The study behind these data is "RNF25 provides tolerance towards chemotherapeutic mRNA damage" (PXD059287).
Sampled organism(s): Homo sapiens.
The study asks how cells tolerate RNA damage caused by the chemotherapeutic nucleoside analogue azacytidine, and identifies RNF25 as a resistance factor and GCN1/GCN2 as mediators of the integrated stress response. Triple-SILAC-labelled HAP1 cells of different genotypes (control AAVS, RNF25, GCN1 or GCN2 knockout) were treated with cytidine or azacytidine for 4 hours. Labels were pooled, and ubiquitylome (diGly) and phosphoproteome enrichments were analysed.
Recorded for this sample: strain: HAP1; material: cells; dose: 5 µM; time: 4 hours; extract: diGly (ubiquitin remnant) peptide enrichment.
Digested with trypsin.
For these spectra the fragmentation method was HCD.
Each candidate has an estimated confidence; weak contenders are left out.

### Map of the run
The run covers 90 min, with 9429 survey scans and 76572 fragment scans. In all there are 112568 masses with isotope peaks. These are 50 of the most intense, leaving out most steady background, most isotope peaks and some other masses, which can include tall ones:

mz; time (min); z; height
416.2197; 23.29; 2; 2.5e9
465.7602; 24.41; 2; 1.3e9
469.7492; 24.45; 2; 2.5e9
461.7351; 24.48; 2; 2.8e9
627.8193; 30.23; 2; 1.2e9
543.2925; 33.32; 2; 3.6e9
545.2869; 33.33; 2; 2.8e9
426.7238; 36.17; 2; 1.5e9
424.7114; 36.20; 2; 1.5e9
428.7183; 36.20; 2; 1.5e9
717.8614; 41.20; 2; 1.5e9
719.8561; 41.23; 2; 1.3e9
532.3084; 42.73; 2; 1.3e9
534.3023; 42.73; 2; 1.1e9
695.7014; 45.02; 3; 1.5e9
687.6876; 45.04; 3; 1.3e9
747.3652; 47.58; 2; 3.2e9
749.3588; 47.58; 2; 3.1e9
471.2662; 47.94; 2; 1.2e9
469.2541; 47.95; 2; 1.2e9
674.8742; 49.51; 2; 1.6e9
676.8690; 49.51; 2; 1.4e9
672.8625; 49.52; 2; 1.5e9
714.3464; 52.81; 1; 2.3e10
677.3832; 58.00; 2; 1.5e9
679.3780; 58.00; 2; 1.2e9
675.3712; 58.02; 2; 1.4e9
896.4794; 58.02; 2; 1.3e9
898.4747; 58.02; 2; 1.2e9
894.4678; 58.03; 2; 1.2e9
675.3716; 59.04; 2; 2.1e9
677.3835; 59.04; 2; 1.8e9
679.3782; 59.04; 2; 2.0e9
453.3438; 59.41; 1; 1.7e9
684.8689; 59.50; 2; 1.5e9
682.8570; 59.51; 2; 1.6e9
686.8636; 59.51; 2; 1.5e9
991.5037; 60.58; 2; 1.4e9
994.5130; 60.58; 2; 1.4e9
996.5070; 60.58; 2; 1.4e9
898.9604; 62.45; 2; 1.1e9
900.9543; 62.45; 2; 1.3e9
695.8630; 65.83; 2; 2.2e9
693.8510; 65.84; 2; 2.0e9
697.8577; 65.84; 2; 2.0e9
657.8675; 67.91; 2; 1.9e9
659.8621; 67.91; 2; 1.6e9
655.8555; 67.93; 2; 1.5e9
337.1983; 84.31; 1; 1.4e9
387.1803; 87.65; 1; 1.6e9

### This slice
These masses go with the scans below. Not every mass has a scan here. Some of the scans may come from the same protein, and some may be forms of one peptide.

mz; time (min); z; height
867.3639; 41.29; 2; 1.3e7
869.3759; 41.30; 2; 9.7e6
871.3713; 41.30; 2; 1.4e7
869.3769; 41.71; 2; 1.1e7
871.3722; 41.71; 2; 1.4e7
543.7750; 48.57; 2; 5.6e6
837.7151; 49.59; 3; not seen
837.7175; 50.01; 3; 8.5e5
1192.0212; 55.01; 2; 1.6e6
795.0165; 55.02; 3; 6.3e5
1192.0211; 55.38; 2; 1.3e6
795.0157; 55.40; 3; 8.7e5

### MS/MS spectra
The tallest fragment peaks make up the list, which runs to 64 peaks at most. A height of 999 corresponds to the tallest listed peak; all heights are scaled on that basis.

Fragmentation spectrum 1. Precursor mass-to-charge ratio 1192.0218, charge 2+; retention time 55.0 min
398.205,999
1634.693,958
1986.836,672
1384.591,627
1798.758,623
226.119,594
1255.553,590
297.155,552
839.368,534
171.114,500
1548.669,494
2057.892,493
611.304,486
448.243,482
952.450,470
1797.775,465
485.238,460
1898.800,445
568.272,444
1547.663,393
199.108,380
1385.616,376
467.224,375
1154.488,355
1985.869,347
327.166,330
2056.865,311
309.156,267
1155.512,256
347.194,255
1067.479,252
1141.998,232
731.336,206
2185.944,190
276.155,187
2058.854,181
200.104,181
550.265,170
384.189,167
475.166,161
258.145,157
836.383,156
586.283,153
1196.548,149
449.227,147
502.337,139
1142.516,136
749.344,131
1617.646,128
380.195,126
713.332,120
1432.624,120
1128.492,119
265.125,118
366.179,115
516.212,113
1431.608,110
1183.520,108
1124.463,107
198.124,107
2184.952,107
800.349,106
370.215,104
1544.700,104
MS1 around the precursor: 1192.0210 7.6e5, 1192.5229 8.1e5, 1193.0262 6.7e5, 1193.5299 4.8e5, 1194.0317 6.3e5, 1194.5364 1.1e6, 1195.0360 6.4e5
Annotated peaks: 276.155 (y2 +EK), 347.194 (y3 +A), 448.243 (y4 +T), 611.304 (y5 +Y), 839.368 (y6 +C[+125.0477]), 952.450 (y7 +L), 1067.479 (y8 +D), 1154.488 (y9 +S), 1255.553 (y10 +T), 1384.591 (y11 +E), 1547.663 (y12 +Y), 1634.693 (y13 +S), 1797.775 (y14 +Y), 1898.800 (y15 +T), 1985.869 (y16 +S), 2056.865 (y17 +A), 2184.952 (y18 +Q), 199.108 (b2 +TP), 327.166 (b3 +Q), 398.205 (b4 +A), 485.238 (b5 +S), 586.283 (b6 +T), 749.344 (b7 +Y), 836.383 (b8 +S), 1128.492 (b10 +YE), 1431.608 (b13 +TSD), 1544.700 (b14 +L), 258.145 (y2-H2O), 1617.646 (y13-NH3), 309.156 (b3-H2O), 380.195 (b4-H2O), 467.224 (b5-H2O), 568.272 (b6-H2O), 731.336 (b7-H2O), 171.114 (a2), 1183.520 (precursor-NH3^2), 198.124 (int PQ-CO), 200.104 (int QA), 226.119 (int PQ), 297.155 (int PQA), 384.189 (int PQAS), 1548.669 (y12 iso1), 2185.944 (y18 iso1)
Call: TPQASTYSYETSDLC[+125.0477]YTAEK
Match confidence: highly likely, 90%
Next best: none close

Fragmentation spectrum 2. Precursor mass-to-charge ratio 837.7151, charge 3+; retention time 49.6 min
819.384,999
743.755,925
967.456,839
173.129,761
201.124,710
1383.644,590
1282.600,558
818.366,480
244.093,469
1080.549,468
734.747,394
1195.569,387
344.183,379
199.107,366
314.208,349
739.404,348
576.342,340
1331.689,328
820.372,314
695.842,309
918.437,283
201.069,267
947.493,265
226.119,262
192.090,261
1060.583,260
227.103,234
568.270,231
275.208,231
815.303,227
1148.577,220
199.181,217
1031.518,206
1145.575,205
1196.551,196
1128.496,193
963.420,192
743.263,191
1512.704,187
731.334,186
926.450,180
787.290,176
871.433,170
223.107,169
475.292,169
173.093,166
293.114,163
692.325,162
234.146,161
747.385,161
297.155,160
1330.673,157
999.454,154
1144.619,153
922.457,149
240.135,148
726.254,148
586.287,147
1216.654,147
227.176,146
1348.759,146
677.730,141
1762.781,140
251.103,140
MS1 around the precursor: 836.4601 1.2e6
Relative to scan 1, the neutral mass is about 128.09 Da heavier. Recurring here: scan 1's b2, b6 and b10. Moved by the same mass: that scan's y3 to 475.292 (y4 here), y4 to 576.342 (y5 here), y5 to 739.404 (y6 here), y6 to 967.456 (y7 here), y7 to 1080.549 (y8 here).
Annotated peaks: 275.208 (y2 +KK), 475.292 (y4 +AE), 576.342 (y5 +T), 739.404 (y6 +Y), 967.456 (y7 +C[+125.0477]), 1080.549 (y8 +L), 1195.569 (y9 +D), 1282.600 (y10 +S), 1383.644 (y11 +T), 692.325 (y11^2), 1512.704 (y12 +E), 1762.781 (y14 +SY), 963.420 (y15^2 +Y), 199.107 (b2 +TP), 586.287 (b6), 999.454 (b9 +YSY), 1128.496 (b10 +E), 1196.551 (y20-H2O^2), 568.270 (b6-H2O), 731.334 (b7-H2O), 818.366 (b8-H2O), 297.155 (int PQA)
Call: TPQASTYSYETSDLC[+125.0477]YTAEKK
Match confidence: highly likely, 90%
Next best: none close

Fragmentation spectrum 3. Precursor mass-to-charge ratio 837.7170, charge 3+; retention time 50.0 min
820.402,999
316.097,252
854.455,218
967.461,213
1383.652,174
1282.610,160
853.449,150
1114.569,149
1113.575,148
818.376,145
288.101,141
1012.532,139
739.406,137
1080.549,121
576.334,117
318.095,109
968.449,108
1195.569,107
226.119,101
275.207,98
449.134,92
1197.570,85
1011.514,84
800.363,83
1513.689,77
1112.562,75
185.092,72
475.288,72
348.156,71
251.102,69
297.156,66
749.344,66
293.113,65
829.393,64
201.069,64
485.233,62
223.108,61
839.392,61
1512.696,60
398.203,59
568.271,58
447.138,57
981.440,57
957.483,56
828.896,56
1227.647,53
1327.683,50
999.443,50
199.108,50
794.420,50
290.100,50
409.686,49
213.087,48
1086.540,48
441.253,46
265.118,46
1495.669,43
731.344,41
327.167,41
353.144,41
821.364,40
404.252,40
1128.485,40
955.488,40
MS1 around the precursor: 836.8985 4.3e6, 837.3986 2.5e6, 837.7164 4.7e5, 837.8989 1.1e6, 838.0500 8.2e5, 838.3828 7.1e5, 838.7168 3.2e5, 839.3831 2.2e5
The same precursor as scan 2 and at about the same time. The peaks in common include that scan's y5, y6, y7, y8, y9, y10, y11 and y12.
Annotated peaks: 275.207 (y2 +KK), 404.252 (y3 +E), 475.288 (y4 +A), 576.334 (y5 +T), 739.406 (y6 +Y), 967.461 (y7 +C[+125.0477]), 1080.549 (y8 +L), 1195.569 (y9 +D), 1282.610 (y10 +S), 1383.652 (y11 +T), 1512.696 (y12 +E), 199.108 (b2 +TP), 327.167 (b3 +Q), 398.203 (b4 +A), 485.233 (b5 +S), 749.344 (b7 +TY), 999.443 (b9 +SY), 1128.485 (b10 +E), 1495.669 (y12-NH3), 568.271 (b6-H2O), 731.344 (b7-H2O), 818.376 (b8-H2O), 981.440 (b9-H2O), 297.156 (int PQA), 1513.689 (y12 iso1)
Call: TPQASTYSYETSDLC[+125.0477]YTAEKK
Match confidence: highly likely, 90%
Next best: none close

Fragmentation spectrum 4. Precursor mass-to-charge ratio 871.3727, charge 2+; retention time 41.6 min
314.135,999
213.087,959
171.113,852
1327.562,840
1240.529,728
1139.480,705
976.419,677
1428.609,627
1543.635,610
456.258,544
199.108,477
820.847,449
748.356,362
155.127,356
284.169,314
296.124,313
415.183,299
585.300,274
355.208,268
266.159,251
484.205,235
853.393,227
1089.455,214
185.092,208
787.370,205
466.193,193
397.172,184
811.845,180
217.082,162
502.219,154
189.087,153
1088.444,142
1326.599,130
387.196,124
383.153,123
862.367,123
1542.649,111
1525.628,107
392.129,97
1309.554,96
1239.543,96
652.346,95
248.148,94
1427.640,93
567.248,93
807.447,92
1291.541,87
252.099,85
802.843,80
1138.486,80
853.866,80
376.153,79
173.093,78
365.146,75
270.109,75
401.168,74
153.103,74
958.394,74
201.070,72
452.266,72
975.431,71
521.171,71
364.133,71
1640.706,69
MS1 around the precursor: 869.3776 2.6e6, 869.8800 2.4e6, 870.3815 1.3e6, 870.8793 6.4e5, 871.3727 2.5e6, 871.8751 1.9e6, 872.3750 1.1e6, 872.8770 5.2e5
Annotated peaks: 155.127 (y1 +K[+8.0142]), 284.169 (y2 +E), 355.208 (y3 +A), 456.258 (y4 +T), 585.300 (y5 +E), 748.356 (y6 +Y), 976.419 (y7 +C[+125.0477]), 1139.480 (y8 +Y), 1240.529 (y9 +T), 1327.562 (y10 +S), 1428.609 (y11 +T), 1543.635 (y12 +D), 820.847 (y13^2 +P), 199.108 (b2 +TP), 314.135 (b3 +D), 415.183 (b4 +T), 502.219 (b5 +S), 266.159 (y2-H2O), 1309.554 (y10-H2O), 1525.628 (y12-H2O), 811.845 (y13-H2O^2), 296.124 (b3-H2O), 397.172 (b4-H2O), 484.205 (b5-H2O), 171.113 (a2), 862.367 (precursor-H2O^2), 173.093 (int TA), 185.092 (int PD-CO), 189.087 (int TS), 213.087 (int PD), 217.082 (int DT), 364.133 (int YC[+125.0477]-CO), 392.129 (int YC[+125.0477]), 401.168 (int PDTS), 521.171 (int C[+125.0477]YE)
Call: TPDTSTYC[+125.0477]YETAEK[+8.0142]
Match confidence: highly likely, 90%
Next best: none close

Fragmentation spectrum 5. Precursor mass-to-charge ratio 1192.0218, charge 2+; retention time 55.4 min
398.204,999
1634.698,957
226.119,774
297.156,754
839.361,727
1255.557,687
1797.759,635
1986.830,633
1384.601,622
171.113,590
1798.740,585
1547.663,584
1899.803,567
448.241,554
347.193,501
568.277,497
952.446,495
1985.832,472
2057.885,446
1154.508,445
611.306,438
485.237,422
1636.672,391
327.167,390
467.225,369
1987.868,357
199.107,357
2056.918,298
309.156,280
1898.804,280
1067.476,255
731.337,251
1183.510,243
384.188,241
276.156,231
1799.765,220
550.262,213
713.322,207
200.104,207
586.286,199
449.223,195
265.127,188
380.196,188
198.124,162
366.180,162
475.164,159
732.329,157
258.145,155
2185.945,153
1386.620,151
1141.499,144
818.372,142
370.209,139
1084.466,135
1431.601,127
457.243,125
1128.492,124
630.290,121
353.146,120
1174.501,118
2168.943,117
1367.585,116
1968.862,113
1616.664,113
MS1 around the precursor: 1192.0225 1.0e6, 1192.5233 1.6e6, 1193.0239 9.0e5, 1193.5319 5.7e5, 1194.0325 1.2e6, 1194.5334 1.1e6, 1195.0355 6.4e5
The same precursor as scan 1 and at about the same time. Recurring here: that scan's y9, y10, y11, y12, y13, y14, y15 and y16.
Annotated peaks: 276.156 (y2 +EK), 347.193 (y3 +A), 448.241 (y4 +T), 611.306 (y5 +Y), 839.361 (y6 +C[+125.0477]), 952.446 (y7 +L), 1067.476 (y8 +D), 1154.508 (y9 +S), 1255.557 (y10 +T), 1384.601 (y11 +E), 1547.663 (y12 +Y), 1634.698 (y13 +S), 1797.759 (y14 +Y), 1898.804 (y15 +T), 1985.832 (y16 +S), 1141.499 (y19^2 +PQA), 199.107 (b2 +TP), 327.167 (b3 +Q), 398.204 (b4 +A), 485.237 (b5 +S), 586.286 (b6 +T), 1128.492 (b10), 1431.601 (b13 +TSD), 258.145 (y2-H2O), 1367.585 (y11-NH3), 1084.466 (y18-NH3^2), 309.156 (b3-H2O), 380.196 (b4-H2O), 467.225 (b5-H2O), 568.277 (b6-H2O), 731.337 (b7-H2O), 732.329 (b7-NH3), 818.372 (b8-H2O), 171.113 (a2), 370.209 (a4), 457.243 (a5), 1183.510 (precursor-NH3^2), 198.124 (int PQ-CO), 200.104 (int QA), 226.119 (int PQ), 297.156 (int PQA), 384.188 (int PQAS), 1899.803 (y15 iso1), 1986.830 (y16 iso1)
Call: TPQASTYSYETSDLC[+125.0477]YTAEK
Match confidence: highly likely, 90%
Next best: none close

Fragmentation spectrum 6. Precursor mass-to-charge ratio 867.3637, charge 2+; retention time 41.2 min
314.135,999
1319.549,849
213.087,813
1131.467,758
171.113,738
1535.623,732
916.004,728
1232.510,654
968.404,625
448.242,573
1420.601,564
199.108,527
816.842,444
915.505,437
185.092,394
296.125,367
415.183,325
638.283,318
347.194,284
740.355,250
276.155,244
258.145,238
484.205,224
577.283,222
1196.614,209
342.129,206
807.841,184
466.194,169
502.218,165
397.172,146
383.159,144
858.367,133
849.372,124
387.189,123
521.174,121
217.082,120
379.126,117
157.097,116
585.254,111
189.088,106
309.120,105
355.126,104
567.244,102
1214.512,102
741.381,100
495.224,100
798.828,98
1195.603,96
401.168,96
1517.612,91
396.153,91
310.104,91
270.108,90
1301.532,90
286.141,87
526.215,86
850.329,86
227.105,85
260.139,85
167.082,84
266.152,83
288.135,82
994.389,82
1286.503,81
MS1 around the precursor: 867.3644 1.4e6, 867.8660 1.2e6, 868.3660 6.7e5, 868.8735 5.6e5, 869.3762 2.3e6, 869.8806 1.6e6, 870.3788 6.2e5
Relative to scan 4, this peptide measures about 8.02 Da lighter. Shared peaks include scan 4's b2, b3, b4 and b5. Shifted by that mass: that scan's y2 to 276.155, y3 to 347.194, y4 to 448.242, y5 to 577.283, y6 to 740.355.
Annotated peaks: 276.155 (y2 +EK), 347.194 (y3 +A), 448.242 (y4 +T), 577.283 (y5 +E), 740.355 (y6 +Y), 968.404 (y7 +C[+125.0477]), 1131.467 (y8 +Y), 1232.510 (y9 +T), 1319.549 (y10 +S), 1420.601 (y11 +T), 1535.623 (y12 +D), 816.842 (y13^2 +P), 199.108 (b2 +TP), 314.135 (b3 +D), 415.183 (b4 +T), 502.218 (b5 +S), 994.389 (b8 +TYC[+125.0477]), 1286.503 (b10 +YE), 258.145 (y2-H2O), 1214.512 (y9-H2O), 1301.532 (y10-H2O), 1517.612 (y12-H2O), 807.841 (y13-H2O^2), 296.125 (b3-H2O), 397.172 (b4-H2O), 484.205 (b5-H2O), 585.254 (b6-H2O), 171.113 (a2), 286.141 (a3), 387.189 (a4), 858.367 (precursor-H2O^2), 185.092 (int PD-CO), 189.088 (int TS), 213.087 (int PD), 217.082 (int DT), 401.168 (int PDTS), 521.174 (int C[+125.0477]YE)
Call: TPDTSTYC[+125.0477]YETAEK
Match confidence: highly likely, 90%
Next best: none close

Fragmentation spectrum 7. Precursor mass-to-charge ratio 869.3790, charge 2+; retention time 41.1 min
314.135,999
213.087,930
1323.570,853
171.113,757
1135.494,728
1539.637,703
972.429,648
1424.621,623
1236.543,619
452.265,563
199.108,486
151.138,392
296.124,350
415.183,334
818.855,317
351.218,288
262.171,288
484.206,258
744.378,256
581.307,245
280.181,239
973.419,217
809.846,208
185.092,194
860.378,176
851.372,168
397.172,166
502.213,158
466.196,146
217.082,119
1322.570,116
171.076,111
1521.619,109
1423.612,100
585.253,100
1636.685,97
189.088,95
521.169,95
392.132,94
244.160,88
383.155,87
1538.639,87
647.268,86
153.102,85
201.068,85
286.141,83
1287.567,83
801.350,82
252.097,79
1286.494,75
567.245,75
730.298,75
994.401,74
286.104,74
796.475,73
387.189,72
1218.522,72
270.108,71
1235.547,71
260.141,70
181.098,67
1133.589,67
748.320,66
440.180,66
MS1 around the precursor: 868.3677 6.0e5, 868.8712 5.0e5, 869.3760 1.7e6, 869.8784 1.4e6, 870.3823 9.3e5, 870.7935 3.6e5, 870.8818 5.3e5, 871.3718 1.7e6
Compared with scan 6, this peptide measures about 4.03 Da heavier. The peaks in common include that scan's b2, b3, b4, b5 and b10. Moved by the same mass: scan 6's y2 to 280.181, y3 to 351.218, y4 to 452.265, y5 to 581.307, y6 to 744.378.
Annotated peaks: 151.138 (y1 +K[+4.0251]), 280.181 (y2 +E), 351.218 (y3 +A), 452.265 (y4 +T), 581.307 (y5 +E), 744.378 (y6 +Y), 972.429 (y7 +C[+125.0477]), 1135.494 (y8 +Y), 1236.543 (y9 +T), 1323.570 (y10 +S), 1424.621 (y11 +T), 1539.637 (y12 +D), 1636.685 (y13 +P), 818.855 (y13^2), 199.108 (b2 +TP), 314.135 (b3 +D), 415.183 (b4 +T), 502.213 (b5 +S), 1286.494 (b10), 262.171 (y2-H2O), 1218.522 (y9-H2O), 1521.619 (y12-H2O), 809.846 (y13-H2O^2), 181.098 (b2-H2O), 296.124 (b3-H2O), 397.172 (b4-H2O), 484.206 (b5-H2O), 585.253 (b6-H2O), 748.320 (b7-H2O), 171.113 (a2), 286.141 (a3), 387.189 (a4), 860.378 (precursor-H2O^2), 171.076 (int TS-H2O), 185.092 (int PD-CO), 189.088 (int TS), 213.087 (int PD), 217.082 (int DT), 521.169 (int C[+125.0477]YE)
Call: TPDTSTYC[+125.0477]YETAEK[+4.0251]
Match confidence: highly likely, 90%
Next best: none close

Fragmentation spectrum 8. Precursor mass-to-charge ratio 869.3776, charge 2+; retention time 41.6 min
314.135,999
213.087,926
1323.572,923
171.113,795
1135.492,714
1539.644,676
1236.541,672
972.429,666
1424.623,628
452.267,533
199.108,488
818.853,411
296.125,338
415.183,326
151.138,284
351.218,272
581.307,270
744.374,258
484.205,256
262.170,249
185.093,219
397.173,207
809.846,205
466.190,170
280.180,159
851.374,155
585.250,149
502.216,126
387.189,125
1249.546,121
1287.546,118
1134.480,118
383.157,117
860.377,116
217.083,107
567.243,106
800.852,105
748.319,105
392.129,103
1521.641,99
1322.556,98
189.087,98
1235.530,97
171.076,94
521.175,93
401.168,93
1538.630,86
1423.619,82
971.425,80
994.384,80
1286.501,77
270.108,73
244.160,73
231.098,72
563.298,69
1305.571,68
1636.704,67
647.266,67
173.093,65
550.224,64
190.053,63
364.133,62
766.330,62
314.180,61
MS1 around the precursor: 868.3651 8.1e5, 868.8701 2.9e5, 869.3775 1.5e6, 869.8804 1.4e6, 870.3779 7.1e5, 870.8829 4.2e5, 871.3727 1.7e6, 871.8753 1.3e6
Same precursor as scan 7 and at about the same time. The peaks in common include scan 7's y7, y8, y9, y10, y11, y12, y13 and y13^2.
Annotated peaks: 151.138 (y1 +K[+4.0251]), 280.180 (y2 +E), 351.218 (y3 +A), 452.267 (y4 +T), 581.307 (y5 +E), 744.374 (y6 +Y), 972.429 (y7 +C[+125.0477]), 1135.492 (y8 +Y), 1236.541 (y9 +T), 1323.572 (y10 +S), 1424.623 (y11 +T), 1539.644 (y12 +D), 1636.704 (y13 +P), 818.853 (y13^2), 199.108 (b2 +TP), 314.135 (b3 +D), 415.183 (b4 +T), 502.216 (b5 +S), 766.330 (b7 +TY), 994.384 (b8 +C[+125.0477]), 1286.501 (b10 +YE), 262.170 (y2-H2O), 563.298 (y5-H2O), 1305.571 (y10-H2O), 1521.641 (y12-H2O), 809.846 (y13-H2O^2), 296.125 (b3-H2O), 397.173 (b4-H2O), 484.205 (b5-H2O), 585.250 (b6-H2O), 748.319 (b7-H2O), 171.113 (a2), 387.189 (a4), 860.377 (precursor-H2O^2), 171.076 (int TS-H2O), 173.093 (int TA), 185.093 (int PD-CO), 189.087 (int TS), 213.087 (int PD), 217.083 (int DT), 231.098 (int ET), 364.133 (int YC[+125.0477]-CO), 392.129 (int YC[+125.0477]), 401.168 (int PDTS), 521.175 (int C[+125.0477]YE)
Call: TPDTSTYC[+125.0477]YETAEK[+4.0251]
Match confidence: highly likely, 90%
Next best: none close

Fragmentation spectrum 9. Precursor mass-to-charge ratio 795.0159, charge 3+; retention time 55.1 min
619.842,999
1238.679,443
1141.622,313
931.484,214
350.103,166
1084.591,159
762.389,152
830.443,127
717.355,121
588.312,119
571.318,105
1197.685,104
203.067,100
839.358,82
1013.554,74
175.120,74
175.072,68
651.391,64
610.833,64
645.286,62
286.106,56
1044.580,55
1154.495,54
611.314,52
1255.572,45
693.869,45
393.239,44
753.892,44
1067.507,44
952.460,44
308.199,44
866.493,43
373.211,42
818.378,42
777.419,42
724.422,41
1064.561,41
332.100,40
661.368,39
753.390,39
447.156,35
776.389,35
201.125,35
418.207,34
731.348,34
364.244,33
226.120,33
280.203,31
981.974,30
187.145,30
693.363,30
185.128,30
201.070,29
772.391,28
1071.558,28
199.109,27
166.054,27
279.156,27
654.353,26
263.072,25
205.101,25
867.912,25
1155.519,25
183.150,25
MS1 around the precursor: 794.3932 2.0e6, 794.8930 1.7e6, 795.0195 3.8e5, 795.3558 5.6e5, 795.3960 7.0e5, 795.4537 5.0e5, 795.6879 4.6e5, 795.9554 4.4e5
The same neutral mass as scan 1, in a different charge state and at about the same time. Recurring here: that scan's b2, y5, y6, y7, y9 and y10.
Annotated peaks: 611.314 (y5), 839.358 (y6 +C[+125.0477]), 952.460 (y7 +L), 1154.495 (y9 +SD), 1255.572 (y10 +T), 199.109 (b2 +TP), 731.348 (b7-H2O), 818.378 (b8-H2O)
Call: TPQASTYSYETSDLC[+125.0477]YTAEK
Match confidence: highly likely, 90%
Next best: none close

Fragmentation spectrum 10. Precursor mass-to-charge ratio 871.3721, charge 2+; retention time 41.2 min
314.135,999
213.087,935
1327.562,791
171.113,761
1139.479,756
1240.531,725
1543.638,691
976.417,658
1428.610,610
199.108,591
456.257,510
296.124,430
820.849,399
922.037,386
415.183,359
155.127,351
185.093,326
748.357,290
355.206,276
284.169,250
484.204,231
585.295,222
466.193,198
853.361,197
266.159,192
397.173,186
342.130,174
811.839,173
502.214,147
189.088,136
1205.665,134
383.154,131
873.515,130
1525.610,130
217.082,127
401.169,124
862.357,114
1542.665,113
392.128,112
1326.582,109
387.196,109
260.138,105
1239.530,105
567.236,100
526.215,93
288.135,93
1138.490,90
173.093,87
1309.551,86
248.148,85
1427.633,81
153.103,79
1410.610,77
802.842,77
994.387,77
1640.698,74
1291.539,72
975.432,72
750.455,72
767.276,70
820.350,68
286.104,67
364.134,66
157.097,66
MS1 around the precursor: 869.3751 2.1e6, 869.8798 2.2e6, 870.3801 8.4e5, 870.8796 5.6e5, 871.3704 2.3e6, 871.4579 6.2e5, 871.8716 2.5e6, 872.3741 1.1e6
The same precursor as scan 4 and at about the same time. Recurring here: scan 4's y6, y7, y8, y9, y10, y11, y12 and y13^2.
Annotated peaks: 155.127 (y1 +K[+8.0142]), 284.169 (y2 +E), 355.206 (y3 +A), 456.257 (y4 +T), 585.295 (y5 +E), 748.357 (y6 +Y), 976.417 (y7 +C[+125.0477]), 1139.479 (y8 +Y), 1240.531 (y9 +T), 1327.562 (y10 +S), 1428.610 (y11 +T), 1543.638 (y12 +D), 1640.698 (y13 +P), 820.849 (y13^2), 199.108 (b2 +TP), 314.135 (b3 +D), 415.183 (b4 +T), 502.214 (b5 +S), 994.387 (b8 +TYC[+125.0477]), 266.159 (y2-H2O), 1309.551 (y10-H2O), 1410.610 (y11-H2O), 1525.610 (y12-H2O), 811.839 (y13-H2O^2), 296.124 (b3-H2O), 397.173 (b4-H2O), 484.204 (b5-H2O), 171.113 (a2), 862.357 (precursor-H2O^2), 173.093 (int TA), 185.093 (int PD-CO), 189.088 (int TS), 213.087 (int PD), 217.082 (int DT), 364.134 (int YC[+125.0477]-CO), 392.128 (int YC[+125.0477]), 401.169 (int PDTS)
Call: TPDTSTYC[+125.0477]YETAEK[+8.0142]
Match confidence: highly likely, 90%
Next best: none close

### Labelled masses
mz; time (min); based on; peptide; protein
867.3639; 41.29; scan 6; TPDTSTYC[+125.0477]YETAEK; MAP1B
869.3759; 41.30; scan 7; TPDTSTYC[+125.0477]YETAEK[+4.0251]; MAP1B
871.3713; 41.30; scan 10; TPDTSTYC[+125.0477]YETAEK[+8.0142]; MAP1B
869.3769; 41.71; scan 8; TPDTSTYC[+125.0477]YETAEK[+4.0251]; MAP1B
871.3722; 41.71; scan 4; TPDTSTYC[+125.0477]YETAEK[+8.0142]; MAP1B
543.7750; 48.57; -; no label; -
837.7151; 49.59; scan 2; TPQASTYSYETSDLC[+125.0477]YTAEKK; MAP1B
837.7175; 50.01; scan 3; TPQASTYSYETSDLC[+125.0477]YTAEKK; MAP1B
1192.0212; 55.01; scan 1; TPQASTYSYETSDLC[+125.0477]YTAEK; MAP1B
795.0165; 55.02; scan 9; TPQASTYSYETSDLC[+125.0477]YTAEK; MAP1B
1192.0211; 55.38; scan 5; TPQASTYSYETSDLC[+125.0477]YTAEK; MAP1B
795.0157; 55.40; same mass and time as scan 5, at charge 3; TPQASTYSYETSDLC[+125.0477]YTAEK; MAP1B

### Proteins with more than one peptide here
- Scans 1, 2, 3, 4, 5, 6, 7, 8, 9 and 10: 3 peptides of Microtubule-associated protein 1B (MAP1B, P46821). These scans cover residues 2034-2047 and 2051-2071 of its 2468 residues.